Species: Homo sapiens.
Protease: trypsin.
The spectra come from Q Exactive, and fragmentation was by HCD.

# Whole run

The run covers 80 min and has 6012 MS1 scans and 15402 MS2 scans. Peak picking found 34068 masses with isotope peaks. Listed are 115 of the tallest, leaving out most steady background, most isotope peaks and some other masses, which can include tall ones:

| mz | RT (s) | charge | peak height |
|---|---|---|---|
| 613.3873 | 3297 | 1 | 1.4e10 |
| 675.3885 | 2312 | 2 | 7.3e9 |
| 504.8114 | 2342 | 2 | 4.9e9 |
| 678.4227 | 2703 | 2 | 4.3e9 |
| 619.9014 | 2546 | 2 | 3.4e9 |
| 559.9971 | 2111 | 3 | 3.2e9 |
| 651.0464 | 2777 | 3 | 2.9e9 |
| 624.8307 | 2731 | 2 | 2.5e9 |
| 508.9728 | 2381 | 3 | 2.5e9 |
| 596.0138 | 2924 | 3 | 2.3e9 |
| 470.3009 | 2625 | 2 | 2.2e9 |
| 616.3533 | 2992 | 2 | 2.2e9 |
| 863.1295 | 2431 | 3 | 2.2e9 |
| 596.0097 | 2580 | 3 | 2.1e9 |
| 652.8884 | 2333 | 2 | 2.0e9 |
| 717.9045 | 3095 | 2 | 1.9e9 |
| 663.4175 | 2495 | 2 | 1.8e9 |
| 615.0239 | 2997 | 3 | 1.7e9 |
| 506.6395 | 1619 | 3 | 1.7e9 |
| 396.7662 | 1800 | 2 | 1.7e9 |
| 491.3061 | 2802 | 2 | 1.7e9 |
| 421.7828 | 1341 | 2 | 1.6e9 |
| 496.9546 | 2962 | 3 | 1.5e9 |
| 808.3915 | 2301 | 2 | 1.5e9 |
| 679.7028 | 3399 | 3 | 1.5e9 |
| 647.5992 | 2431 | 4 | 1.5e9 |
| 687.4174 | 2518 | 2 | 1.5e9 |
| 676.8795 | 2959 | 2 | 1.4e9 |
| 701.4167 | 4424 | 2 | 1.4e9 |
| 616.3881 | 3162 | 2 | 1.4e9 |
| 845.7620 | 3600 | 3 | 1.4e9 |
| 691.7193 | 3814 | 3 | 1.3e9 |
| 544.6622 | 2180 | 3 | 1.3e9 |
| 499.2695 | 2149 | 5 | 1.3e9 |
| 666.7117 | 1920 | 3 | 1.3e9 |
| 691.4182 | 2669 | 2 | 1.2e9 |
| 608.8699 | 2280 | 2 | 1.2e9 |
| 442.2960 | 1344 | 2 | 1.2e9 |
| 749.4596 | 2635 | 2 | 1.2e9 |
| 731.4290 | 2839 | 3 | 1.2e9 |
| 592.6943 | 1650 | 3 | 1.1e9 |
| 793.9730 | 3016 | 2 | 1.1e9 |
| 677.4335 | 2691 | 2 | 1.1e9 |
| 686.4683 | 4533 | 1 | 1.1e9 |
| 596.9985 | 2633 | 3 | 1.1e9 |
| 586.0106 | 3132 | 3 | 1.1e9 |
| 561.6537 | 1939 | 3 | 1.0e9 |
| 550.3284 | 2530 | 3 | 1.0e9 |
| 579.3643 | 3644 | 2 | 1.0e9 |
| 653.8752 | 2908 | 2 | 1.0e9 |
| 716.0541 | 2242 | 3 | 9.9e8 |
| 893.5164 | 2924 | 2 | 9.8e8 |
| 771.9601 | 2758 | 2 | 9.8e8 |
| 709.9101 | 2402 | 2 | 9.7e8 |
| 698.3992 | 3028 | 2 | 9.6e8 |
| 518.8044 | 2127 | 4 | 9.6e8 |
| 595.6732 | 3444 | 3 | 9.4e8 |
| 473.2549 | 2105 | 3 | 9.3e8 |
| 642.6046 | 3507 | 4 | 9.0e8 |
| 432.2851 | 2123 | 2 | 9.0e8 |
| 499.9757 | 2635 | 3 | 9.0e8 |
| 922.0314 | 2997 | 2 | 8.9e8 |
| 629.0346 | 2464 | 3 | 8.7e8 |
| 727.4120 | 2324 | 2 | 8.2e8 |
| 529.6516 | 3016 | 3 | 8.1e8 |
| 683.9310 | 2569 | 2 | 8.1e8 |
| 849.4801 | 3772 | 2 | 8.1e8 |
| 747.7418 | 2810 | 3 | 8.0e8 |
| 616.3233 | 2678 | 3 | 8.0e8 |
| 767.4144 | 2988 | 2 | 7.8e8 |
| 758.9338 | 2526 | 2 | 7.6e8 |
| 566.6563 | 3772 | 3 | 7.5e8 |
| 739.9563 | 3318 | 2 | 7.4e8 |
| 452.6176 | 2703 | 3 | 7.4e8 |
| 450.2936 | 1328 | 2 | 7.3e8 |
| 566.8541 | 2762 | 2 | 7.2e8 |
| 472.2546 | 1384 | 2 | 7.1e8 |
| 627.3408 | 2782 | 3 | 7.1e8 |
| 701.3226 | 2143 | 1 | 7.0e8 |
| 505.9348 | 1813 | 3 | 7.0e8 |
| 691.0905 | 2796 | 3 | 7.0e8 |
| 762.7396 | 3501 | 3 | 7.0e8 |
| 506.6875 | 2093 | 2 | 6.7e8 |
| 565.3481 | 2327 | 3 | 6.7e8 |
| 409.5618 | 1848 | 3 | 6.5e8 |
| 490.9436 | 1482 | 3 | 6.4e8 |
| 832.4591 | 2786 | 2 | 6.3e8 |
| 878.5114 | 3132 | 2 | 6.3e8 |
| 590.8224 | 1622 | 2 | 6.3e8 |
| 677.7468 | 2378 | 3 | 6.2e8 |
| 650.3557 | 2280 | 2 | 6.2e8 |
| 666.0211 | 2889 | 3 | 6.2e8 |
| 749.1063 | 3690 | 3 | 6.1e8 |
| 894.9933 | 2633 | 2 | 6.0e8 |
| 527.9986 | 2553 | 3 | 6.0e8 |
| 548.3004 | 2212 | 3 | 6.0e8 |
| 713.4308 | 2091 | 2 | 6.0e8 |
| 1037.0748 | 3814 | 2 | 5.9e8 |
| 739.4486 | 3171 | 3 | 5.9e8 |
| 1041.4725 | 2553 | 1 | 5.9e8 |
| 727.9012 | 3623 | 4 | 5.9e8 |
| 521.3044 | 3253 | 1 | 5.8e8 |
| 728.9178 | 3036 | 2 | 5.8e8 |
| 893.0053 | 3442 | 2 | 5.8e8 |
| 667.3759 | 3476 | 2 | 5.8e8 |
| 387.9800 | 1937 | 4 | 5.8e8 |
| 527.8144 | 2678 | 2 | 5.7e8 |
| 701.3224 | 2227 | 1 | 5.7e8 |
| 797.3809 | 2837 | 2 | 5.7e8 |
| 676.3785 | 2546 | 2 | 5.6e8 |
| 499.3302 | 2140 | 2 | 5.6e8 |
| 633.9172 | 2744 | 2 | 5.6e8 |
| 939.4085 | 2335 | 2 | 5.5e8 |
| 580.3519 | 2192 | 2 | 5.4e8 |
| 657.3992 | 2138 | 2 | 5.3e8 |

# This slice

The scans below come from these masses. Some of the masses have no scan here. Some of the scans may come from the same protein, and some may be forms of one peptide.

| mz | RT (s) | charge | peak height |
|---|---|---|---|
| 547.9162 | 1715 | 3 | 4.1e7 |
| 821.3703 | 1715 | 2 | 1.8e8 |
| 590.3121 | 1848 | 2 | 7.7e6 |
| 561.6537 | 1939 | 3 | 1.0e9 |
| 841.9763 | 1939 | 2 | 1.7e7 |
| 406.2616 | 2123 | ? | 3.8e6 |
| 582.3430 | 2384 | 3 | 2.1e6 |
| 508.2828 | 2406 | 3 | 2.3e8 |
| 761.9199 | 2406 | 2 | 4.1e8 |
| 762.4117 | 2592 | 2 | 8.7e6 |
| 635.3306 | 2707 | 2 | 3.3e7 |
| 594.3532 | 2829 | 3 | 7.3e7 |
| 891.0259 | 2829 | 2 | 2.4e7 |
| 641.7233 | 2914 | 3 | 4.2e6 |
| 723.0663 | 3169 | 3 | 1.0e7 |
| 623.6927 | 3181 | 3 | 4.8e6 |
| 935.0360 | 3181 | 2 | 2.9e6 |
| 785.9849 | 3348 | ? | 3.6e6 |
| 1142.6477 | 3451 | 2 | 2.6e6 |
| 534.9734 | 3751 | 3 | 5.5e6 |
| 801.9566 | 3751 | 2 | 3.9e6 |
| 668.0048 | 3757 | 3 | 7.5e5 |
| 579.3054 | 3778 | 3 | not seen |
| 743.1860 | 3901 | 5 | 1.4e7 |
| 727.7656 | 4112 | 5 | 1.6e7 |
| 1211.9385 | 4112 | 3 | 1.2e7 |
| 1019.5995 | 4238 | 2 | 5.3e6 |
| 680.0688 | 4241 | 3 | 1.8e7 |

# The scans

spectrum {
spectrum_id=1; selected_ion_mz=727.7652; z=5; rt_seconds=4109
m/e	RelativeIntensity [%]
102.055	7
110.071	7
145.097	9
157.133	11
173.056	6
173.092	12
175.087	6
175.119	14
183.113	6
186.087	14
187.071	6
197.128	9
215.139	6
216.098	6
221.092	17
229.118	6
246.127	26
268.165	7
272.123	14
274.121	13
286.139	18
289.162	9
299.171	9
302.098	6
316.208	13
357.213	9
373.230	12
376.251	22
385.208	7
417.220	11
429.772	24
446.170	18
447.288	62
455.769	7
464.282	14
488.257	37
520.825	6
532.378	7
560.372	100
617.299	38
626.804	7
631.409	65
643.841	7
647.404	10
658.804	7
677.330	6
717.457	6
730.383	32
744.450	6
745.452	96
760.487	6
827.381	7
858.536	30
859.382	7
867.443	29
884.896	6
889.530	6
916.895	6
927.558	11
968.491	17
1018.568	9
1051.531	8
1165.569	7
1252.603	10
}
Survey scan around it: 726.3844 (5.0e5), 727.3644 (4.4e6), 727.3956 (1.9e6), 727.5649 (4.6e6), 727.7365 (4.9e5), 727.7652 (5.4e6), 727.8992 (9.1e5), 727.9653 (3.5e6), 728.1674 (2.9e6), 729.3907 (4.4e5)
Identified fragments: y1 +R (175.119), y2 +N (289.162), y3 +Q (417.220), y4 +A (488.257), y5 +E (617.299), y6 +L (730.383), y7 +H (867.443), y8 +T (968.491), y11²⁺ +SNM[Oxidation] (658.804), y15²⁺ (859.382), y16²⁺ +D (916.895), b1 +[TMTpro]-A (376.251), b2 +A (447.288), b3 +L (560.372), b4 +A (631.409), b5 +N (745.452), b6 +L (858.536), b7 +C[Carbamidomethyl] (1018.568), y9-CH4SO (1051.531), y10-CH4SO (1165.569), y11-CH4SO (1252.603), y11-CH4SO²⁺ (626.804), y15-CH4SO²⁺ (827.381), y16-CH4SO²⁺ (884.896), a3 (532.378), a5 (717.457), int. TA-CO (145.097), int. GD (173.056), int. TA (173.092), int. AN (186.087), int. GE (187.071), int. IT-H2O (197.128), int. IT (215.139), int. NT (216.098), int. ID (229.118), int. LC[Carbamidomethyl]-CO (246.127), int. GDV (272.123), int. LC[Carbamidomethyl] (274.121), int. IGD (286.139), int. LAN (299.171), int. DGE (302.098), int. IGDV (385.208), int. C[Carbamidomethyl]IGD (446.170), immonium E (102.055), immonium H (110.071)
What it could be: {"[TMTpro]-AALANLC[Carbamidomethyl]IGDVITAIDGENTSNM[Oxidation]THLEAQNR as its M+2 isotope": 0.99}

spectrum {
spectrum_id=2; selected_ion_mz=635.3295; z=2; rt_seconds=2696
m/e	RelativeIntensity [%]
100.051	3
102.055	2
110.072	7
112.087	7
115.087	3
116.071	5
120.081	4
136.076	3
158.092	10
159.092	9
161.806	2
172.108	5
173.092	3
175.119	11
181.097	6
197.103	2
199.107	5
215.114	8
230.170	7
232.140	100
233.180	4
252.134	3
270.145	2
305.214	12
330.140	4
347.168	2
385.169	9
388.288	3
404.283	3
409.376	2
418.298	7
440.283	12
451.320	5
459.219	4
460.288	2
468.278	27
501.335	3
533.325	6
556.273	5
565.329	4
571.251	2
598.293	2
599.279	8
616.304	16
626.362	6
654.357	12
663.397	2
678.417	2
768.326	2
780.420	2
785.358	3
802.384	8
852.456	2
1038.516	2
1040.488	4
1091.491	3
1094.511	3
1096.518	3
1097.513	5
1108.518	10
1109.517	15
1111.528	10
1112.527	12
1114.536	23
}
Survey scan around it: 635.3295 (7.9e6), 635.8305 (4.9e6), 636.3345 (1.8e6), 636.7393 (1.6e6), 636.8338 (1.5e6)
Identified fragments: y1 +R (175.119), y2 +G (232.140), y3 +D (347.168), y6 +PTA (616.304), y7 +W (802.384), b1 +[TMTpro]-Y (468.278), b2 +W (654.357), b4 +PT (852.456), b6 +AD (1038.516), y1-NH3 (158.092), y2-NH3 (215.114), y3-NH3 (330.140), y6-H2O (598.293), y6-NH3 (599.279), y7-NH3 (785.358), a1 (440.283), a2 (626.362), int. TA (173.092), int. PT-H2O (181.097), int. PT (199.107), int. PTA-H2O (252.134), int. PTA (270.145), int. PTAD (385.169), immonium R-NH3 (112.087), immonium Y (136.076), immonium W (159.092), whole tag (305.214)
What it could be: {"[TMTpro]-YWPTADGR": 0.99}

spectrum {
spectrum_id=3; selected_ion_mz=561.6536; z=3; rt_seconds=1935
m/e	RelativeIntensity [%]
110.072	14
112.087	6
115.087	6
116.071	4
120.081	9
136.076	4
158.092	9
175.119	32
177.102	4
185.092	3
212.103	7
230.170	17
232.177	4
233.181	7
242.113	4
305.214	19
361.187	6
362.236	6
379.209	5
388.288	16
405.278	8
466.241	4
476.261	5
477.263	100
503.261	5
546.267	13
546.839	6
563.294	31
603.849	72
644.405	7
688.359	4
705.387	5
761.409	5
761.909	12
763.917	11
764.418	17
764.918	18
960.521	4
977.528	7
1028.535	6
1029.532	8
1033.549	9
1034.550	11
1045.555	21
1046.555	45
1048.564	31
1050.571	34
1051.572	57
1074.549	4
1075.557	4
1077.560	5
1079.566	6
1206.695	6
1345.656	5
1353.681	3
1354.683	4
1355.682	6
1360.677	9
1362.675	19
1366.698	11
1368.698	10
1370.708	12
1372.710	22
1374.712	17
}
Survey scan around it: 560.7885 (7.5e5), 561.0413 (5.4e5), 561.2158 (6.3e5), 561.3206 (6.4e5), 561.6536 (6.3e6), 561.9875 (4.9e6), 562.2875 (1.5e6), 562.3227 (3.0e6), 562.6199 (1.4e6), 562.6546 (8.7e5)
Identified fragments: y1 +R (175.119), y3 +GF (379.209), y4 +S (466.241), y5 +P (563.294), y8 +PNK[TMTpro] (1206.695), y8²⁺ (603.849), b1 +[TMTpro]-G (362.236), b2 +D (477.263), b4 +PN (688.359), y1-NH3 (158.092), y5-NH3 (546.267), int. PSG (242.113), int. PNK[TMTpro] (644.405), immonium R-NH3 (112.087), immonium F (120.081), whole tag (305.214)
What it could be: {"[TMTpro]-GDPNK[TMTpro]PSGFR": 0.99}

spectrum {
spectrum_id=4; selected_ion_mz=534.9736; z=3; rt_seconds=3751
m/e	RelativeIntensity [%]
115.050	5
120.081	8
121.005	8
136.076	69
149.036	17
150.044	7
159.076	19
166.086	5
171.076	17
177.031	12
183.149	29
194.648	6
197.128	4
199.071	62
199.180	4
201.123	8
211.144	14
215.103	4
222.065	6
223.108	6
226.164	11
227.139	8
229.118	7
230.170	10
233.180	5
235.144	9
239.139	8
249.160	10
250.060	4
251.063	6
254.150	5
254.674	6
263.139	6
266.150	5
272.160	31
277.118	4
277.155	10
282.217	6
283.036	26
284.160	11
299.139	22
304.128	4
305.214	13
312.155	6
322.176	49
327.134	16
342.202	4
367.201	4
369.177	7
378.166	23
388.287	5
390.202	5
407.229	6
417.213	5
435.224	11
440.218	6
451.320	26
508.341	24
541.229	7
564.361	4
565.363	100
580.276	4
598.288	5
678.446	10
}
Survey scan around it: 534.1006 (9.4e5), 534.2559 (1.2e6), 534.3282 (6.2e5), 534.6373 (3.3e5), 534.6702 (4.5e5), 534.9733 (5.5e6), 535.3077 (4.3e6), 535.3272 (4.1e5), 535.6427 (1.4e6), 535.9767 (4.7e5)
Identified fragments: y1 +K[TMTpro] (451.320), y1²⁺ (226.164), y2 +G (508.341), y2²⁺ (254.674), y3 +G (565.363), y4 +I (678.446), b2 +SA (159.076), b3 +L (272.160), b4 +Y (435.224), b5 +Y (598.288), b3-H2O (254.150), b4-H2O (417.213), b5-H2O (580.276), a4 (407.229), int. DLI (342.202), int. YVD (378.166), int. LYY (440.218), int. YYVD (541.229), immonium Y (136.076), whole tag (305.214)
What it could be: {"SALYYVDLIGGK[TMTpro]": 0.99}

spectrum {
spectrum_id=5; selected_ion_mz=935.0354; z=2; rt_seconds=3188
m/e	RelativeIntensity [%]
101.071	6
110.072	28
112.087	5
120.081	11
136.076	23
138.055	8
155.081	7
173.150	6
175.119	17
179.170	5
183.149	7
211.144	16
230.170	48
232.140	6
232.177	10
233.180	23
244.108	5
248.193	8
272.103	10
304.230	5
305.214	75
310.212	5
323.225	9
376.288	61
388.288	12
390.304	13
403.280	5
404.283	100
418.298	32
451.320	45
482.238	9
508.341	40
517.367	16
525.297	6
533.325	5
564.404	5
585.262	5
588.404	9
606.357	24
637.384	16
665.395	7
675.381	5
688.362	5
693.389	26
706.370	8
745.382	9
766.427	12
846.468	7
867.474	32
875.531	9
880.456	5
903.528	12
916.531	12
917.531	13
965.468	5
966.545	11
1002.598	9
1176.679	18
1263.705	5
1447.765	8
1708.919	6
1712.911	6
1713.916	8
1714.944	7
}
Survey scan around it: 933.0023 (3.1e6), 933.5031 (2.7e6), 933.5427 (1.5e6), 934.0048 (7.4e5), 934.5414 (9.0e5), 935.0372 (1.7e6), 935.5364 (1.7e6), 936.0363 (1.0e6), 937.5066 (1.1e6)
Identified fragments: y1 +K[TMTpro] (451.320), y2 +G (508.341), y3 +E (637.384), y4 +E (766.427), y5 +T (867.474), y6 +V (966.545), y8 +PL (1176.679), y9 +S (1263.705), b1 +[TMTpro]-V (404.283), b2 +W[Oxidation] (606.357), b3 +S (693.389), b5 +PL (903.528), b6 +V (1002.598), y10-H2O (1447.765), b3-H2O (675.381), a1 (376.288), a3 (665.395), a5 (875.531), int. PL-CO (183.149), int. PL (211.144), int. PLV (310.212), whole tag (305.214)
What it could be: {"[TMTpro]-VW[Oxidation]SPLVTEEGK[TMTpro]": 0.90}

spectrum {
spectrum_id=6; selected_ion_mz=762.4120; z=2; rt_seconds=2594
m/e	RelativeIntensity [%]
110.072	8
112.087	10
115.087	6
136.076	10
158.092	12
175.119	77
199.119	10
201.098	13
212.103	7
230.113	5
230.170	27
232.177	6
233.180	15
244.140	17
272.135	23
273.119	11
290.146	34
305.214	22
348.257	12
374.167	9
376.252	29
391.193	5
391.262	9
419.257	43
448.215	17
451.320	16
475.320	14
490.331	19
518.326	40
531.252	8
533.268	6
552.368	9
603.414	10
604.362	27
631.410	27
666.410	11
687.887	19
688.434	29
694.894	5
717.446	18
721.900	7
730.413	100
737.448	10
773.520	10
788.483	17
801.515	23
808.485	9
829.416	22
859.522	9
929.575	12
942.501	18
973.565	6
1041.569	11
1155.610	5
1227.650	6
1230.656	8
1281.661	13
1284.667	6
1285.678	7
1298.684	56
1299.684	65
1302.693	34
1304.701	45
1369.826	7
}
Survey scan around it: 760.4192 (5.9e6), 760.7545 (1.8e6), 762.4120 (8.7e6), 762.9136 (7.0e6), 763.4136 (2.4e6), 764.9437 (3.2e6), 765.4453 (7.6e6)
Identified fragments: y1 +R (175.119), y2 +N[Deamidated] (290.146), y3 +T (391.193), y4 +G (448.215), b1 +[TMTpro]-N (419.257), b2 +V (518.326), b3 +I (631.410), b4 +G (688.434), b5 +L (801.515), b6 +Q (929.575), y1-NH3 (158.092), y2-H2O (272.135), y2-NH3 (273.119), y3-NH3 (374.167), y5-CH4SO (531.252), y8-CH4SO (829.416), y9-CH4SO (942.501), y10-CH4SO (1041.569), a1 (391.262), a2 (490.331), a3 (603.414), a5 (773.520), precursor-CH4SO²⁺ (730.413), immonium R-NH3 (112.087), whole tag (305.214)
What it could be: {"[TMTpro]-NVIGLQM[Oxidation]GTN[Deamidated]R": 0.99}

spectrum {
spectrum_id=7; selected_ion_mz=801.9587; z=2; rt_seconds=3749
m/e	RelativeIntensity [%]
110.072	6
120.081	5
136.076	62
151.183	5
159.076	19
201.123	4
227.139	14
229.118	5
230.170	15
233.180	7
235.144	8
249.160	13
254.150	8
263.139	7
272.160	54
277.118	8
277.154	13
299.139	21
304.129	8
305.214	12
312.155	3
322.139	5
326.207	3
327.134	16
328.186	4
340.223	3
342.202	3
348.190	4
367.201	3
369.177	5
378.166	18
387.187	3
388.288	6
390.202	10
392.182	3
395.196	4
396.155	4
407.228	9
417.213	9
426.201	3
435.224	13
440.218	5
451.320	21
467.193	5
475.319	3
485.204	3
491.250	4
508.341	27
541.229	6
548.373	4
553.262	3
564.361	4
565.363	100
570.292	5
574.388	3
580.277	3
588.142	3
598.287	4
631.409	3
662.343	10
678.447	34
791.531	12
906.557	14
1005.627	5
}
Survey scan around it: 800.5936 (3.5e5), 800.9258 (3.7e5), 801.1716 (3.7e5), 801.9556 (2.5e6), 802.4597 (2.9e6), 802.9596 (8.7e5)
Same neutral mass as scan 4, at another charge and at about the same time. Recurring here: scan 4's b2, b3, b4, b5, y1, y2, y3 and y4.
Identified fragments: y1 +K[TMTpro] (451.320), y2 +G (508.341), y3 +G (565.363), y4 +I (678.447), y5 +L (791.531), y6 +D (906.557), y7 +V (1005.627), b2 +SA (159.076), b3 +L (272.160), b4 +Y (435.224), b5 +Y (598.287), b3-H2O (254.150), b4-H2O (417.213), b5-H2O (580.277), a4 (407.228), a5 (570.292), int. DL-CO (201.123), int. DL (229.118), int. YV-CO (235.144), int. LY-CO (249.160), int. YV (263.139), int. LY (277.154), int. YY-CO (299.139), int. YY (327.134), int. VDL (328.186), int. DLI (342.202), int. ALY (348.190), int. YVD (378.166), int. YYV (426.201), int. LYY (440.218), int. YVDL (491.250), int. YYVD (541.229), immonium Y (136.076), whole tag (305.214)
What it could be: {"SALYYVDLIGGK[TMTpro]": 0.99}

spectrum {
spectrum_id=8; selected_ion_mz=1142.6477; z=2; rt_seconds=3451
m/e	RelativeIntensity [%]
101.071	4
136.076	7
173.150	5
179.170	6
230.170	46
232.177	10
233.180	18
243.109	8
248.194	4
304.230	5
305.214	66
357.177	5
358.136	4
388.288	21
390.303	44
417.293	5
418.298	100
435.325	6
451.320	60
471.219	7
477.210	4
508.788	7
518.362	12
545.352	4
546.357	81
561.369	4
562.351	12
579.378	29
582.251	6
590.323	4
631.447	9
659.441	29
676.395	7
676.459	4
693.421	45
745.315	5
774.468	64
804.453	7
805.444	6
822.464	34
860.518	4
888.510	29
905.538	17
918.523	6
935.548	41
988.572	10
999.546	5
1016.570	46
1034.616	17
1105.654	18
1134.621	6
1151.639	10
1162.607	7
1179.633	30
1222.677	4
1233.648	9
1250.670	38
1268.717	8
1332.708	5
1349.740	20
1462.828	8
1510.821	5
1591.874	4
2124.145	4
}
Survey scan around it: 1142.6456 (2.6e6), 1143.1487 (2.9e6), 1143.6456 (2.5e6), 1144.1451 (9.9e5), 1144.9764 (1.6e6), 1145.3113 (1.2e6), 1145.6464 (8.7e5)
Identified fragments: y1 +K[TMTpro] (451.320), y2 +Q (579.378), y3 +N (693.421), y4 +E (822.464), y5 +L (935.548), y6 +V (1034.616), y7 +A (1105.654), y8 +Y (1268.717), y10 +NQ (1510.821), b1 +[TMTpro]-L (418.298), b2 +Q (546.357), b3 +L (659.441), b4 +D (774.468), b5 +N (888.510), b6 +Q (1016.570), b7 +Y (1179.633), b8 +A (1250.670), b9 +V (1349.740), b10 +L (1462.828), b11 +E (1591.874), y2-H2O (561.369), y2-NH3 (562.351), y3-NH3 (676.395), y4-H2O (804.453), y4-NH3 (805.444), y5-NH3 (918.523), b6-NH3 (999.546), b7-NH3 (1162.607), b8-NH3 (1233.648), b9-NH3 (1332.708), a1 (390.303), a2 (518.362), a3 (631.447), a5 (860.518), a6 (988.572), a7 (1151.639), a8 (1222.677), int. NQ (243.109), int. QLD (357.177), int. DNQ (358.136), int. QLDN (471.219), int. NQYA (477.210), immonium Q (101.071), immonium Y (136.076), whole tag (305.214)
What it could be: {"[TMTpro]-LQLDNQYAVLENQK[TMTpro]": 0.99}

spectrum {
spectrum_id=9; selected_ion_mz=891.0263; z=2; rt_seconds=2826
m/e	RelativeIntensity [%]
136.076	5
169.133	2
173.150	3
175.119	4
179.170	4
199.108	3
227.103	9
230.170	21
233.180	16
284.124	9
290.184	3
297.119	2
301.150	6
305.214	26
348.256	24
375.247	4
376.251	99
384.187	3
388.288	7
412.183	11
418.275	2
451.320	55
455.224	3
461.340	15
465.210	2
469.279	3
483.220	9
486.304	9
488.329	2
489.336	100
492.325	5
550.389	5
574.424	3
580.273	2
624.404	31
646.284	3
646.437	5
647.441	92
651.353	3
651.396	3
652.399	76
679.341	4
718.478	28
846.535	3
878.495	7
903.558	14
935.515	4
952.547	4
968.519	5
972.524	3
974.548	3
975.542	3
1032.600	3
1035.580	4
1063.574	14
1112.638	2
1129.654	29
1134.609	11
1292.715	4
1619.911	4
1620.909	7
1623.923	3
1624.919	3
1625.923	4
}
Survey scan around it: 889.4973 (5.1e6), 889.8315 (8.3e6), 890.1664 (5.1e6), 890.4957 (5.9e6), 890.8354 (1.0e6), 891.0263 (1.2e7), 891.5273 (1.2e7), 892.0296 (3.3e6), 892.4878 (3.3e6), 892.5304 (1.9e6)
Identified fragments: y1 +K[TMTpro] (451.320), y2 +V (550.389), y3 +P (647.441), y4 +A (718.478), y5 +Q (846.535), y6 +G (903.558), y7 +E (1032.600), y8 +P (1129.654), y9 +Y (1292.715), b1 +[TMTpro]-A (376.251), b2 +L (489.336), b3 +Y (652.399), b5 +PE (878.495), b6 +G (935.515), b7 +Q (1063.574), b8 +A (1134.609), a1 (348.256), a2 (461.340), a3 (624.404), a7 (1035.580), int. PE-CO (199.108), int. PE (227.103), int. PEG (284.124), int. PEGQ (412.183), int. PEGQA (483.220), int. PEGQAP (580.273), immonium Y (136.076), whole tag (305.214)
What it could be: {"[TMTpro]-ALYPEGQAPVK[TMTpro]": 0.99}

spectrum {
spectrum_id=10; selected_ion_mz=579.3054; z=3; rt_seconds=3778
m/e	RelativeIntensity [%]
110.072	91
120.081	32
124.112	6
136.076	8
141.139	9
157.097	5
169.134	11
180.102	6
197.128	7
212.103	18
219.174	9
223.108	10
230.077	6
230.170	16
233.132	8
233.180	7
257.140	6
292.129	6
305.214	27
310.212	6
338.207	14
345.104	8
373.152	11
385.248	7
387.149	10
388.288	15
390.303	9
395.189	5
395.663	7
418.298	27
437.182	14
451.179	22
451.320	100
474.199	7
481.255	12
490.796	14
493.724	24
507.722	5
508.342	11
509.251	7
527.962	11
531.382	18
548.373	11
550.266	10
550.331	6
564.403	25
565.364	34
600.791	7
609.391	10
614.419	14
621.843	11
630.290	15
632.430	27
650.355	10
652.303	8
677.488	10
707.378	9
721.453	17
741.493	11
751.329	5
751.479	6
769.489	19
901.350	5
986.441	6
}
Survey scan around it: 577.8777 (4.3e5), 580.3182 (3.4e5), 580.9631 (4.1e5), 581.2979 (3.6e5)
Identified fragments: -
What it could be: not identified

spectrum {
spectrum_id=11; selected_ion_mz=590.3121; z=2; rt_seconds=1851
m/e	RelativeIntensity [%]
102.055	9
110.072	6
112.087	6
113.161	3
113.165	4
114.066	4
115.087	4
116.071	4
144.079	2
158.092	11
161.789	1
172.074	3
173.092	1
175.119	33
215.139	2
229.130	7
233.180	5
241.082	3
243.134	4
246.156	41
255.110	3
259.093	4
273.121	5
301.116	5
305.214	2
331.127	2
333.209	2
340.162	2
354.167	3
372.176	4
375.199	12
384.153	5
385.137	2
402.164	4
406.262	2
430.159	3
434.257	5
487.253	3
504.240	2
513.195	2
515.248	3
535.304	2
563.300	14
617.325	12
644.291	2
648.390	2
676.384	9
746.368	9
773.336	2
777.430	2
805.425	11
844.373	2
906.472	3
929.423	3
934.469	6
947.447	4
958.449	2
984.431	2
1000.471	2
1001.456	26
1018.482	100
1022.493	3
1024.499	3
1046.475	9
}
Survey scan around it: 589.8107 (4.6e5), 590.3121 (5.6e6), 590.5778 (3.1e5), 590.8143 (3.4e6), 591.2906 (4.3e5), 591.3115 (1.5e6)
Identified fragments: y1 +R (175.119), y2 +A (246.156), y3 +E (375.199), y4 +E (504.240), y5 +L (617.325), y6 +E (746.368), b1 +[TMTpro]-E (434.257), b2 +E (563.300), b3 +L (676.384), b4 +E (805.425), b5 +E (934.469), y1-NH3 (158.092), y2-NH3 (229.130), a1 (406.262), a2 (535.304), a3 (648.390), a4 (777.430), a5 (906.472), int. ELE-H2O (354.167), int. ELE (372.176), immonium E (102.055), immonium R-NH3 (112.087), whole tag (305.214)
What it could be: {"[TMTpro]-EELEEAR": 0.90, "[TMTpro]-EEIEEAR": 0.10}
Mass alone cannot separate the I and L versions.

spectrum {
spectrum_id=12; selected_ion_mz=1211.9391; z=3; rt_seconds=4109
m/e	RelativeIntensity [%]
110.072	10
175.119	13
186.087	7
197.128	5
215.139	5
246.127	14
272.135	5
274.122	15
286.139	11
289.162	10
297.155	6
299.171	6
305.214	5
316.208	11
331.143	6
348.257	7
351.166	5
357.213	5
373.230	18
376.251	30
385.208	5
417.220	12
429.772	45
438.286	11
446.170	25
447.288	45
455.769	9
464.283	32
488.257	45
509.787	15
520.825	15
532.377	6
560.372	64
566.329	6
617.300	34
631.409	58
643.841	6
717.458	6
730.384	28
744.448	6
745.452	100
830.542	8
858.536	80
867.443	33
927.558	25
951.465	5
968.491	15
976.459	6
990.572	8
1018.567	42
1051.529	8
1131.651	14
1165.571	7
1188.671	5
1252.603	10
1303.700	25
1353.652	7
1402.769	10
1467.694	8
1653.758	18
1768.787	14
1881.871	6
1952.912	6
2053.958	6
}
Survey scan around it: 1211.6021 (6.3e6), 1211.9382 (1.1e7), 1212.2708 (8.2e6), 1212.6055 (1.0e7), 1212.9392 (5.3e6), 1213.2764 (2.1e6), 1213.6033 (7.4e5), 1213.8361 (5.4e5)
Identified fragments: y1 +R (175.119), y2 +N (289.162), y3 +Q (417.220), y4 +A (488.257), y5 +E (617.300), y6 +L (730.384), y7 +H (867.443), y8 +T (968.491), b1 +[TMTpro]-A (376.251), b2 +A (447.288), b3 +L (560.372), b4 +A (631.409), b5 +N (745.452), b6 +L (858.536), b7 +C[Carbamidomethyl] (1018.567), b8 +I (1131.651), b9 +G (1188.671), b10 +D (1303.700), b11 +V (1402.769), y2-NH3 (272.135), y8-NH3 (951.465), y9-CH4SO (1051.529), y10-CH4SO (1165.571), y11-CH4SO (1252.603), y12-CH4SO (1353.652), y13-CH4SO (1467.694), y15-CH4SO (1653.758), y16-CH4SO (1768.787), y17-CH4SO (1881.871), y18-CH4SO (1952.912), y19-CH4SO (2053.958), a1 (348.257), a3 (532.377), a5 (717.458), a6 (830.542), a7 (990.572), int. AN (186.087), int. IT-H2O (197.128), int. IT (215.139), int. LC[Carbamidomethyl]-CO (246.127), int. LC[Carbamidomethyl] (274.122), int. IGD (286.139), int. LAN (299.171), int. C[Carbamidomethyl]IG (331.143), int. IGDV (385.208), int. C[Carbamidomethyl]IGD (446.170), immonium H (110.072), whole tag (305.214)
What it could be: {"[TMTpro]-AALANLC[Carbamidomethyl]IGDVITAIDGENTSNM[Oxidation]THLEAQNR as its M+1 isotope": 0.99}

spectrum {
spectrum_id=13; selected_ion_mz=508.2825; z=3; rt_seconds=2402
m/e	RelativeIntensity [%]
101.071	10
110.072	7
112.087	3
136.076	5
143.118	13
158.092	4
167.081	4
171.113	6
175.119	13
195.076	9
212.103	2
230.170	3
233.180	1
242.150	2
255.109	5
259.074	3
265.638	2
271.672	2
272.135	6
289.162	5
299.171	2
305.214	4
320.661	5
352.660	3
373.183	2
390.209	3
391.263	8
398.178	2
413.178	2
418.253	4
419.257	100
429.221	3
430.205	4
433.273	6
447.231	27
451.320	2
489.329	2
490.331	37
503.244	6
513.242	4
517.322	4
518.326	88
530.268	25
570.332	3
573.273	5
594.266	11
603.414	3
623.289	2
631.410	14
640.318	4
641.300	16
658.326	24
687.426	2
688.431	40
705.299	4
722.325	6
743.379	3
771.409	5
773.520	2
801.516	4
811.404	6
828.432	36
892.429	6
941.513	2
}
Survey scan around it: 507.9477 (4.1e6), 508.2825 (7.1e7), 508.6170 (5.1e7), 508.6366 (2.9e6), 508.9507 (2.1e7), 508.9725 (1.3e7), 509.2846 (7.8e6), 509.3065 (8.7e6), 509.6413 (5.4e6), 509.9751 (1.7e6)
Against scan 6, the neutral mass is about 0.98 Da lighter. Shared peaks include scan 6's b1, b2, b3, b4, b5 and y1. Shifted by that mass: scan 6's y2 to 289.162, y3 to 390.209, y4 to 447.231.
Identified fragments: y1 +R (175.119), y2 +N (289.162), y3 +T (390.209), y4 +G (447.231), y5 +M[Oxidation] (594.266), y6 +Q (722.325), y8 +GL (892.429), b1 +[TMTpro]-N (419.257), b2 +V (518.326), b3 +I (631.410), b4 +G (688.431), b5 +L (801.516), y1-NH3 (158.092), y2-NH3 (272.135), y3-NH3 (373.183), y4-H2O (429.221), y4-NH3 (430.205), y5-CH4SO (530.268), y6-CH4SO (658.326), y6-NH3 (705.299), y6-H2O²⁺ (352.660), y7-CH4SO (771.409), y8-CH4SO (828.432), y9-CH4SO (941.513), a1 (391.263), a2 (490.331), a3 (603.414), a5 (773.520), int. IG-CO (143.118), int. IG (171.113), int. LQ (242.150), int. GLQ (299.171), immonium Q (101.071), immonium R-NH3 (112.087), whole tag (305.214)
What it could be: {"[TMTpro]-NVIGLQM[Oxidation]GTNR": 0.99}

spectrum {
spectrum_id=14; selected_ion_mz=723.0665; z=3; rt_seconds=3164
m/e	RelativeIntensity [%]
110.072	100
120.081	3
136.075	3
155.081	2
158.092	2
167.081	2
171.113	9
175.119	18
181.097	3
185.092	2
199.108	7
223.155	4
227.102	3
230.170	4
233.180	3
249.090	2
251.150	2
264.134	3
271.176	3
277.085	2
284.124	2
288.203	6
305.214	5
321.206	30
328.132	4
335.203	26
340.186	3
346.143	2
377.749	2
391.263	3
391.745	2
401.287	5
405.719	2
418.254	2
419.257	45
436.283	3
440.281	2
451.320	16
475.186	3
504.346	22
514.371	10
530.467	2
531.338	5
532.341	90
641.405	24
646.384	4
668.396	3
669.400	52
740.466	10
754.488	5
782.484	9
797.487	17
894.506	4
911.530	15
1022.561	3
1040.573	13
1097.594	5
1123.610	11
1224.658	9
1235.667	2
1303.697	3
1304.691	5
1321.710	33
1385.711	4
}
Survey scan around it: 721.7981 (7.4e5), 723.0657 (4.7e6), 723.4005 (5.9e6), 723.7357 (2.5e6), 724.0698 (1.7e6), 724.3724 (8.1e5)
Identified fragments: y1 +R (175.119), y2 +L (288.203), y3 +I (401.287), y4 +L (514.371), y6 +PE (740.466), y7 +G (797.487), y8 +N (911.530), y9 +E (1040.573), y12 +PTM[Oxidation] (1385.711), b1 +[TMTpro]-N (419.257), b2 +L (532.341), b3 +H (669.400), b3²⁺ (335.203), b4 +I (782.484), b4²⁺ (391.745), y1-NH3 (158.092), y2-NH3 (271.176), y8-NH3 (894.506), y9-H2O (1022.561), y10-CH4SO (1123.610), y11-CH4SO (1224.658), y12-CH4SO (1321.710), a1 (391.263), a2 (504.346), a3 (641.405), a4 (754.488), int. GP (155.081), int. PT-CO (171.113), int. PT-H2O (181.097), int. PT (199.108), int. LH-CO (223.155), int. PE (227.102), int. TM[Oxidation] (249.090), int. LH (251.150), int. M[Oxidation]E (277.085), int. GPE (284.124), int. PTM[Oxidation]-H2O (328.132), int. PEL (340.186), int. PTM[Oxidation] (346.143), int. PTM[Oxidation]E (475.186), immonium H (110.072), whole tag (305.214)
What it could be: {"[TMTpro]-NLHIPTM[Oxidation]ENGPELILR": 0.99}

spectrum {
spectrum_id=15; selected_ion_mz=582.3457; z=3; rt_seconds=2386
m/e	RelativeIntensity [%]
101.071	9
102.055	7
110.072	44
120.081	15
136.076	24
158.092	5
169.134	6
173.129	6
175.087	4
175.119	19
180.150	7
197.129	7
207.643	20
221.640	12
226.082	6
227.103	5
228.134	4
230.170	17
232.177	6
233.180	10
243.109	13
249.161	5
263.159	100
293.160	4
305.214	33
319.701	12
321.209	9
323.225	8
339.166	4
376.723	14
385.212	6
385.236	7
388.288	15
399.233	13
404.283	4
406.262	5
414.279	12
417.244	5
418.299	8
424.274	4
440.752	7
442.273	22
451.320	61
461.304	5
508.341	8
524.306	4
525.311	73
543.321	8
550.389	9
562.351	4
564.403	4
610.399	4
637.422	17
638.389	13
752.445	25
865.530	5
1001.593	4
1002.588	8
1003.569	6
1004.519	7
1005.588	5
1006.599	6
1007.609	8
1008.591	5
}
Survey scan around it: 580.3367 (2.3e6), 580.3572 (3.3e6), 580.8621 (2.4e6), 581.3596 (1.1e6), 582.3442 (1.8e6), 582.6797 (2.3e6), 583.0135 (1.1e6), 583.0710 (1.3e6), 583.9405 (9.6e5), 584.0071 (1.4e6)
Identified fragments: y1 +K[TMTpro] (451.320), y2 +V (550.389), y3 +S (637.422), y5 +ID (865.530), b1 +[TMTpro]-H (442.273), b1²⁺ (221.640), b2 +T[Dehydrated] (525.311), b2²⁺ (263.159), b3 +L (638.389), b3²⁺ (319.701), b4 +N (752.445), b4²⁺ (376.723), b5²⁺ +Q (440.752), a1 (414.279), a3 (610.399), int. T[Dehydrated]L-CO (169.134), int. T[Dehydrated]L (197.129), int. LN (228.134), int. NQ (243.109), immonium Q (101.071), immonium H (110.072), whole tag (305.214)
What it could be: {"[TMTpro]-HT[Dehydrated]LNQIDSVK[TMTpro]": 0.85}

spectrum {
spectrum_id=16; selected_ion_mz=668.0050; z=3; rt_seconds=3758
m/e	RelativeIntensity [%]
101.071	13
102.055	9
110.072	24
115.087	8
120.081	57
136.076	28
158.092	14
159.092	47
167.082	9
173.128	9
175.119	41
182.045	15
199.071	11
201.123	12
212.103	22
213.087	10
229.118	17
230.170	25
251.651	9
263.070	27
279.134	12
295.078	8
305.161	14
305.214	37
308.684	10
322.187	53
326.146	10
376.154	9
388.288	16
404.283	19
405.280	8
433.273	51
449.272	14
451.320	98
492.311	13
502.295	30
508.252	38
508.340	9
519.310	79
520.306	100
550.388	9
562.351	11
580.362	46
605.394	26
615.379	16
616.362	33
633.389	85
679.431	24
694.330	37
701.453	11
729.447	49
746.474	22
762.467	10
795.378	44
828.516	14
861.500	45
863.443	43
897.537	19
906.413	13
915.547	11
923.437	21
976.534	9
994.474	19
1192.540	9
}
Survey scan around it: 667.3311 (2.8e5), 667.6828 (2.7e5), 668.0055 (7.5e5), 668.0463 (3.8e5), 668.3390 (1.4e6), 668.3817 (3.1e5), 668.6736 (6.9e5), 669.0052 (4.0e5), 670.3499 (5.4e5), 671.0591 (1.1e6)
Identified fragments: y1 +R (175.119), y2 +F (322.187), y4 +GE (508.252), y5 +W (694.330), y6 +T (795.378), y7 +Q (923.437), y8 +A (994.474), b1 +[TMTpro]-Q (433.273), b2 +S (520.306), b3 +L (633.389), b4 +L (746.474), b5 +D (861.500), y1-NH3 (158.092), y2-NH3 (305.161), y7-NH3 (906.413), y10-CH4SO (1192.540), b2-H2O (502.295), b3-H2O (615.379), b3-NH3 (616.362), b4-NH3 (729.447), a1 (405.280), a2 (492.311), a3 (605.394), int. SL-CO (173.128), int. SL (201.123), int. LD (229.118), int. DM[Oxidation] (263.070), int. LDM[Oxidation] (376.154), immonium Q (101.071), immonium E (102.055), immonium F (120.081), immonium W (159.092), whole tag (305.214)
What it could be: {"[TMTpro]-QSLLDM[Oxidation]AQTWGEFR": 0.99}

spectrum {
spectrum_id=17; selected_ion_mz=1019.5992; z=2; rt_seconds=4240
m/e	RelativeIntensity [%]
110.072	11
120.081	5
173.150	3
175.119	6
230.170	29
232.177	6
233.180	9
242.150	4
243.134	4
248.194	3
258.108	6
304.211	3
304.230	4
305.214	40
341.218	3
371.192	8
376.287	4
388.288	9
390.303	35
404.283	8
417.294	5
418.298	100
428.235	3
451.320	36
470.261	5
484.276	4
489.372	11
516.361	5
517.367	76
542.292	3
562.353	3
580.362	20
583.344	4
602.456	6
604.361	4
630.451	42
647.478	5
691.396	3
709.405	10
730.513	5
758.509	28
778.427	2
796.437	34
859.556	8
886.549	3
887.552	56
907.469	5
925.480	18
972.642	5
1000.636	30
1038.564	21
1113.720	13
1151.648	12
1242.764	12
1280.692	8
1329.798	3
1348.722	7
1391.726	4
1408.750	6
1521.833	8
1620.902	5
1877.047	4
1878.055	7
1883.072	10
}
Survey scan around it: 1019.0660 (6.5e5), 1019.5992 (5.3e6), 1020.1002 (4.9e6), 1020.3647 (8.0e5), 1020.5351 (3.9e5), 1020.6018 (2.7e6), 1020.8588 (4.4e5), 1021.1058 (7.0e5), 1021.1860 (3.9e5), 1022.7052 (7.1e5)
Identified fragments: y1 +K[TMTpro] (451.320), y2 +E (580.362), y3 +E (709.405), y4 +S (796.437), y5 +E (925.480), y6 +L (1038.564), y7 +I (1151.648), y8 +E (1280.692), y9 +Q (1408.750), y10 +L (1521.833), y11 +V (1620.902), b1 +[TMTpro]-L (418.298), b2 +V (517.367), b3 +L (630.451), b4 +Q (758.509), b5 +E (887.552), b6 +I (1000.636), b7 +L (1113.720), b8 +E (1242.764), b9 +S (1329.798), y2-H2O (562.353), y3-H2O (691.396), y4-H2O (778.427), y5-H2O (907.469), y9-NH3 (1391.726), a1 (390.303), a2 (489.372), a3 (602.456), a4 (730.513), a5 (859.556), a6 (972.642), int. LQ (242.150), int. EI (243.134), int. QE (258.108), int. VLQ (341.218), int. LQE (371.192), int. VLQE (470.261), int. LQEI (484.276), whole tag (305.214)
What it could be: {"[TMTpro]-LVLQEILESEEK[TMTpro]": 0.99}

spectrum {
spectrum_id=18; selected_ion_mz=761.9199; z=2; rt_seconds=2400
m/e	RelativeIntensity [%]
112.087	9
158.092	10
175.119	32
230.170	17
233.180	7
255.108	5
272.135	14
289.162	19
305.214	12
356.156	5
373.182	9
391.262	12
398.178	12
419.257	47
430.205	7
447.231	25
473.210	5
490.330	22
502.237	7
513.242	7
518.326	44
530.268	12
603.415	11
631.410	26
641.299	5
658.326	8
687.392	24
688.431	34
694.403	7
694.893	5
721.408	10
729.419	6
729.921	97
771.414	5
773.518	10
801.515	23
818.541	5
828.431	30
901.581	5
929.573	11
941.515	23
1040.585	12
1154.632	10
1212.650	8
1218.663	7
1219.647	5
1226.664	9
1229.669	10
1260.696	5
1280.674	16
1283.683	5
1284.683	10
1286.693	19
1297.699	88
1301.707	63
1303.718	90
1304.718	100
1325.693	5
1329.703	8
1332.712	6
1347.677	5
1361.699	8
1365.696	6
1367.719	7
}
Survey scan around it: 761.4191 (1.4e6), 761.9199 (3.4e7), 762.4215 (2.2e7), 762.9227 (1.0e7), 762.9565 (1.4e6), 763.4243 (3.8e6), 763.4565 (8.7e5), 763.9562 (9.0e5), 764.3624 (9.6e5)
Same neutral mass as scan 13, in a different charge state and at about the same time. Recurring here: that scan's b1, b2, b3, b4, b5, y1, y2 and y4.
Identified fragments: y1 +R (175.119), y2 +N (289.162), y4 +GT (447.231), b1 +[TMTpro]-N (419.257), b2 +V (518.326), b3 +I (631.410), b4 +G (688.431), b5 +L (801.515), b6 +Q (929.573), y1-NH3 (158.092), y2-NH3 (272.135), y3-NH3 (373.182), y4-NH3 (430.205), y5-CH4SO (530.268), y6-CH4SO (658.326), y7-CH4SO (771.414), y8-CH4SO (828.431), y9-CH4SO (941.515), y10-CH4SO (1040.585), a1 (391.262), a2 (490.330), a3 (603.415), a5 (773.518), a6 (901.581), precursor-CH4SO²⁺ (729.921), immonium R-NH3 (112.087), whole tag (305.214)
What it could be: {"[TMTpro]-NVIGLQM[Oxidation]GTNR": 0.99}

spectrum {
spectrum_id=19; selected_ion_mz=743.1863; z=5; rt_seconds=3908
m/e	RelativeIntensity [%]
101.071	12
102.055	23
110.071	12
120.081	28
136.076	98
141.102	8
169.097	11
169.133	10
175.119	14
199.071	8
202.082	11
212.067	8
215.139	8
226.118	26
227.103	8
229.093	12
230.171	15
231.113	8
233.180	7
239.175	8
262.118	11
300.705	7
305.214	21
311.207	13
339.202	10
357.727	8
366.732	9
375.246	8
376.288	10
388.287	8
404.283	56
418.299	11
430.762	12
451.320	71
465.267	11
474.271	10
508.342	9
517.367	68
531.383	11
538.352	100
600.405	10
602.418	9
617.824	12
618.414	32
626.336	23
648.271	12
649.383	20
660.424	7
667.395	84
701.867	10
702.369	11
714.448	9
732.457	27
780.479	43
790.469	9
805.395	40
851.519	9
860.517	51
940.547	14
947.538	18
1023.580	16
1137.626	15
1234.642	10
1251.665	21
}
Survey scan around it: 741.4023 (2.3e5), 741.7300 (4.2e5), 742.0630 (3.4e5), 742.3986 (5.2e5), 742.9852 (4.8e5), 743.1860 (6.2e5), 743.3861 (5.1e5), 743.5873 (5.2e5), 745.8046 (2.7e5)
Identified fragments: y1 +K[TMTpro] (451.320), y2 +S (538.352), y3 +E (667.395), y4 +L (780.479), y5 +A (851.519), b1 +[TMTpro]-V (404.283), b2 +I (517.367), b3 +T (618.414), b4 +N (732.457), b5 +Q (860.517), b6 +Y (1023.580), b7 +N (1137.626), b8 +N (1251.665), y3-H2O (649.383), b3-H2O (600.405), b4-H2O (714.448), b8-NH3 (1234.642), a1 (376.288), int. PA-CO (141.102), int. PA (169.097), int. SN (202.082), int. IT (215.139), int. PAG (226.118), int. NN (229.093), int. NF (262.118), int. PAGL (339.202), immonium Q (101.071), immonium E (102.055), immonium F (120.081), immonium Y (136.076), whole tag (305.214)
What it could be: {"[TMTpro]-VITNQYNNPAGLYSSENISNFNNALESK[TMTpro] as its M+2 isotope": 0.90}

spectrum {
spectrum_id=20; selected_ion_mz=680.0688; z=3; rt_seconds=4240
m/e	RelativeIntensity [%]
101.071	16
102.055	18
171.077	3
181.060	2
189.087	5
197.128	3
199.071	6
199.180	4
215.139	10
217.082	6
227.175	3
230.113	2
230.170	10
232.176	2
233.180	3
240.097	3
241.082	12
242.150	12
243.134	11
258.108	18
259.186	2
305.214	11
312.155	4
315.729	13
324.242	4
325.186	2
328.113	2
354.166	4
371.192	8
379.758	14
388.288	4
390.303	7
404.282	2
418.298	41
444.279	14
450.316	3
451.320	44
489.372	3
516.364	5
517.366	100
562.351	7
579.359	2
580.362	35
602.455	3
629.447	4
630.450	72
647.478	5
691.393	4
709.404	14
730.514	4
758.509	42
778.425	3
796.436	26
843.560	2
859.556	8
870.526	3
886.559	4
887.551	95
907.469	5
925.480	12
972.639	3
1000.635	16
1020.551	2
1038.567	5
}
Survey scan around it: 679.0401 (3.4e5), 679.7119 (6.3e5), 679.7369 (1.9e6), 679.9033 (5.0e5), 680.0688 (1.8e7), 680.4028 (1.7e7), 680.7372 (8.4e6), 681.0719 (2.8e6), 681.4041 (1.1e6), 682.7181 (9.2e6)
The same neutral mass as scan 17, at another charge and at about the same time. Shared peaks include that scan's b5, b6, y1, y2, y3, y4, y5 and y6.
Identified fragments: y1 +K[TMTpro] (451.320), y2 +E (580.362), y3 +E (709.404), y4 +S (796.436), y5 +E (925.480), y6 +L (1038.567), b1 +[TMTpro]-L (418.298), b2 +V (517.366), b3 +L (630.450), b4 +Q (758.509), b5 +E (887.551), b6 +I (1000.635), y2-H2O (562.351), y3-H2O (691.393), y4-H2O (778.425), y5-H2O (907.469), y6-H2O (1020.551), b5-NH3 (870.526), a1 (390.303), a2 (489.372), a3 (602.455), a4 (730.514), a5 (859.556), a6 (972.639), int. ES-CO (189.087), int. ES-H2O (199.071), int. IL-CO (199.180), int. EI-CO (215.139), int. ES (217.082), int. IL (227.175), int. QE-CO (230.113), int. QE-H2O (240.097), int. LQ (242.150), int. EI (243.134), int. QE (258.108), int. LQE (371.192), immonium Q (101.071), immonium E (102.055), whole tag (305.214)
What it could be: {"[TMTpro]-LVLQEILESEEK[TMTpro]": 0.99}

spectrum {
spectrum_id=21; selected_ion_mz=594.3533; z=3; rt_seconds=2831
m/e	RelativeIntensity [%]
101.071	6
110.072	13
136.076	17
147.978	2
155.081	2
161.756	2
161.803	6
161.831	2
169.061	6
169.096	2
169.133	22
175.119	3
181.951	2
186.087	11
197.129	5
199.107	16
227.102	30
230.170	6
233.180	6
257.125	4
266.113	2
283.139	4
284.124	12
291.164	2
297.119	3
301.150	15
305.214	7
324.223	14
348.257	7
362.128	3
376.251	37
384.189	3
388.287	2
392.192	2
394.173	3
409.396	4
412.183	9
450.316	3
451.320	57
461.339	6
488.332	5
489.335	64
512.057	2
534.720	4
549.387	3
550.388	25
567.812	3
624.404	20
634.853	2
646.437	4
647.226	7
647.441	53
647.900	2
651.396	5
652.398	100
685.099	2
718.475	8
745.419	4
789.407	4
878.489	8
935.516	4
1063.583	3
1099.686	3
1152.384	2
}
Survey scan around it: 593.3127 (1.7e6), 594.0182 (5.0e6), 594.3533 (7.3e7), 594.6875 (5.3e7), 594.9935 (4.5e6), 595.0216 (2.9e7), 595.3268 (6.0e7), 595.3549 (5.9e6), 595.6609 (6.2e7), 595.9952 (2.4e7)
Same neutral mass as scan 9, in a different charge state and at about the same time. Shared peaks include scan 9's b2, b3, b5, b6, y1, y2, y3 and y4.
Identified fragments: y1 +K[TMTpro] (451.320), y2 +V (550.388), y3 +P (647.441), y3²⁺ (324.223), y4 +A (718.475), b1 +[TMTpro]-A (376.251), b2 +L (489.335), b3 +Y (652.398), b5 +PE (878.489), b6 +G (935.516), a1 (348.257), a2 (461.339), a3 (624.404), int. AP (169.096), int. PV-CO (169.133), int. GQ (186.087), int. PV (197.129), int. PE-CO (199.107), int. PE (227.102), int. GQA (257.125), int. PEG-H2O (266.113), int. PEG (284.124), int. PEGQ (412.183), immonium Q (101.071), immonium Y (136.076), whole tag (305.214)
What it could be: {"[TMTpro]-ALYPEGQAPVK[TMTpro]": 0.99}

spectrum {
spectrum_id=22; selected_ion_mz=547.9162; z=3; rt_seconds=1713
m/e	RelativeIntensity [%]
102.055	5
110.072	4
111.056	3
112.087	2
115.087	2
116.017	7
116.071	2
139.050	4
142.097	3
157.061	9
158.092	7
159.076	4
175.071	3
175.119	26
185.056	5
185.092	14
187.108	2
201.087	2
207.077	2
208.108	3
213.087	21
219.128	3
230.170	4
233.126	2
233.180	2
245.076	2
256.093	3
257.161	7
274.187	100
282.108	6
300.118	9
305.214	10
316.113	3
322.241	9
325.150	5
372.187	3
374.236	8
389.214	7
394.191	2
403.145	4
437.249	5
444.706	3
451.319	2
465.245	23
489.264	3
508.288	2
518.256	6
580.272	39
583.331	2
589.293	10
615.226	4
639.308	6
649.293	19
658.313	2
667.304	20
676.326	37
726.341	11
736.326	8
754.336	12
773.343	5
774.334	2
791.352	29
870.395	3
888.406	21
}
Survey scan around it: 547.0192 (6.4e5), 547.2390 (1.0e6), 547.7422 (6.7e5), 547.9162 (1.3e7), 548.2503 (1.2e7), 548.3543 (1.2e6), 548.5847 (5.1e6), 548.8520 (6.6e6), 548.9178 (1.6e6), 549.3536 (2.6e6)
Identified fragments: y1 +R (175.119), y2 +V (274.187), y3 +D (389.214), y4 +E (518.256), y5 +A (589.293), y6 +S (676.326), y7 +D (791.352), y8 +P (888.406), y8²⁺ (444.706), b1 +[TMTpro]-C[Carbamidomethyl] (465.245), b2 +D (580.272), b3 +S (667.304), b4 +S (754.336), y1-NH3 (158.092), y2-NH3 (257.161), y3-NH3 (372.187), y6-H2O (658.313), y7-H2O (773.343), y7-NH3 (774.334), y8-H2O (870.395), b3-H2O (649.293), b4-H2O (736.326), a1 (437.249), a3 (639.308), a4 (726.341), int. SS-H2O (157.061), int. SA (159.076), int. SS (175.071), int. SP (185.092), int. AE (201.087), int. PD (213.087), int. ED (245.076), int. SPD-H2O (282.108), int. SPD (300.118), int. AED (316.113), int. DSAE (403.145), int. PDSAED (615.226), immonium E (102.055), immonium R-NH3 (112.087), whole tag (305.214)
What it could be: {"[TMTpro]-C[Carbamidomethyl]DSSPDSAEDVR": 0.99}

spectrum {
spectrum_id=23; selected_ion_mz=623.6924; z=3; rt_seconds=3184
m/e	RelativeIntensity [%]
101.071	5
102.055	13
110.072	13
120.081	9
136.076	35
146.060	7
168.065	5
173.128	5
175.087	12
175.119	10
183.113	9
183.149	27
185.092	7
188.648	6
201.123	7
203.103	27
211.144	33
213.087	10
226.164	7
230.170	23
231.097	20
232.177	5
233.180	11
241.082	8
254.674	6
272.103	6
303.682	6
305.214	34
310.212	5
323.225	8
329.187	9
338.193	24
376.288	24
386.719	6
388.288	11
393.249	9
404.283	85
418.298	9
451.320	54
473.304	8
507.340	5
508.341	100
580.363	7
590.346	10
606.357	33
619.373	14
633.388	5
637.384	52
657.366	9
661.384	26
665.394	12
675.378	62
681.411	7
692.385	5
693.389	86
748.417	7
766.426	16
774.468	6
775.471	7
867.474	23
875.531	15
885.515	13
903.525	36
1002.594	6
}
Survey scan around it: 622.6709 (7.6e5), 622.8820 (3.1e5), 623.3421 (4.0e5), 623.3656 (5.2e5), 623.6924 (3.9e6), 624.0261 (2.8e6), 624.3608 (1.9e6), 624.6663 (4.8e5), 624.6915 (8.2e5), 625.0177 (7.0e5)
Same neutral mass as scan 5, in a different charge state and at about the same time. Shared peaks include that scan's b3, b5, b6, y1, y2, y3, y4 and y5.
Identified fragments: y1 +K[TMTpro] (451.320), y1²⁺ (226.164), y2 +G (508.341), y2²⁺ (254.674), y3 +E (637.384), y4 +E (766.426), y5 +T (867.474), b1 +[TMTpro]-V (404.283), b2 +W[Oxidation] (606.357), b3 +S (693.389), b5 +PL (903.525), b6 +V (1002.594), y3-H2O (619.373), y4-H2O (748.417), b3-H2O (675.378), b5-H2O (885.515), a1 (376.288), a3 (665.394), a5 (875.531), int. VT-CO (173.128), int. VT-H2O (183.113), int. PL-CO (183.149), int. SP (185.092), int. VT (201.123), int. TE-CO (203.103), int. PL (211.144), int. TE-H2O (213.087), int. TE (231.097), int. PLV (310.212), immonium E (102.055), whole tag (305.214)
What it could be: {"[TMTpro]-VW[Oxidation]SPLVTEEGK[TMTpro]": 0.90}

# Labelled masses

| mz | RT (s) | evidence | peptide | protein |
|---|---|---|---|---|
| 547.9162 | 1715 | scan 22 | [TMTpro]-C[Carbamidomethyl]DSSPDSAEDVR | AHSG of Bos taurus, a contaminant |
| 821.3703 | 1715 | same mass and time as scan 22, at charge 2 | [TMTpro]-C[Carbamidomethyl]DSSPDSAEDVR | AHSG of Bos taurus, a contaminant |
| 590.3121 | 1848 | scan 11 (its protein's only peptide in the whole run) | [TMTpro]-EELEEAR | EIF4G1 (or a close relative) (rests on one peptide) |
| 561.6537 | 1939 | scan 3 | [TMTpro]-GDPNK[TMTpro]PSGFR | PDLIM1 |
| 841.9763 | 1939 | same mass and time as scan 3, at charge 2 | [TMTpro]-GDPNK[TMTpro]PSGFR | PDLIM1 |
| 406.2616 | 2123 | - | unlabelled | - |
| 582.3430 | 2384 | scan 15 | [TMTpro]-HT[Dehydrated]LNQIDSVK[TMTpro] | AHSG of Bos taurus, a contaminant |
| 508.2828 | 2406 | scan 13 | [TMTpro]-NVIGLQM[Oxidation]GTNR | TAGLN2 |
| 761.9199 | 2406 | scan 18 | [TMTpro]-NVIGLQM[Oxidation]GTNR | TAGLN2 |
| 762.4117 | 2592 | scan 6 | [TMTpro]-NVIGLQM[Oxidation]GTN[Deamidated]R | TAGLN2 |
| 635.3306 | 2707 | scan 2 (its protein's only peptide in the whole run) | [TMTpro]-YWPTADGR | SMS (rests on one peptide) |
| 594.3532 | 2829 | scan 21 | [TMTpro]-ALYPEGQAPVK[TMTpro] | TAGLN2 |
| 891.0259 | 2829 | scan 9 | [TMTpro]-ALYPEGQAPVK[TMTpro] | TAGLN2 |
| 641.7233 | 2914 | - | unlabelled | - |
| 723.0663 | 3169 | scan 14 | [TMTpro]-NLHIPTM[Oxidation]ENGPELILR | BCAT2 |
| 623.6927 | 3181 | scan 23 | [TMTpro]-VW[Oxidation]SPLVTEEGK[TMTpro] | PDLIM1 |
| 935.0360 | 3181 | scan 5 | [TMTpro]-VW[Oxidation]SPLVTEEGK[TMTpro] | PDLIM1 |
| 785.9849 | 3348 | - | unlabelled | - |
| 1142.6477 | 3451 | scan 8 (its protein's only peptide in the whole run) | [TMTpro]-LQLDNQYAVLENQK[TMTpro] | CDV3 (rests on one peptide) |
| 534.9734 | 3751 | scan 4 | SALYYVDLIGGK[TMTpro] | APEH |
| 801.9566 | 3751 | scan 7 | SALYYVDLIGGK[TMTpro] | APEH |
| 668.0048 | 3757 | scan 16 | [TMTpro]-QSLLDM[Oxidation]AQTWGEFR | BCAT2 |
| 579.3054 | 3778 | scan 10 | unlabelled | - |
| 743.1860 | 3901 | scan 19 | [TMTpro]-VITNQYNNPAGLYSSENISNFNNALESK[TMTpro] as its M+2 isotope | PDLIM1 |
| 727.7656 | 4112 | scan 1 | [TMTpro]-AALANLC[Carbamidomethyl]IGDVITAIDGENTSNM[Oxidation]THLEAQNR as its M+2 isotope | PDLIM1 |
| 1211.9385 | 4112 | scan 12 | [TMTpro]-AALANLC[Carbamidomethyl]IGDVITAIDGENTSNM[Oxidation]THLEAQNR as its M+1 isotope | PDLIM1 |
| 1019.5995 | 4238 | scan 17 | [TMTpro]-LVLQEILESEEK[TMTpro] | PDLIM1 |
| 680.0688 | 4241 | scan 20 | [TMTpro]-LVLQEILESEEK[TMTpro] | PDLIM1 |

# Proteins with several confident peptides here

- Scans 1, 3, 5, 12, 17, 19, 20 and 23: 5 peptides of PDZ and LIM domain protein 1 (PDLIM1, O00151). These scans cover residues 39-69, 88-98, 139-166 and 217-238 of its 329 residues.
- Scans 6, 9, 13, 18 and 21: 2 peptides of Transgelin-2 (TAGLN2, P37802). These scans cover residues 68-78 and 172-182 of its 199 residues.
- Scans 14 and 16: 2 peptides of Branched-chain-amino-acid aminotransferase, mitochondrial (BCAT2, O15382). These scans cover residues 299-312 and 356-371 of its 392 residues.
- Scans 15 and 22: 2 peptides of Alpha-2-HS-glycoprotein (AHSG, P12763, Bos taurus), a common contaminant. These scans cover residues 58-67 and 132-143 of its 359 residues.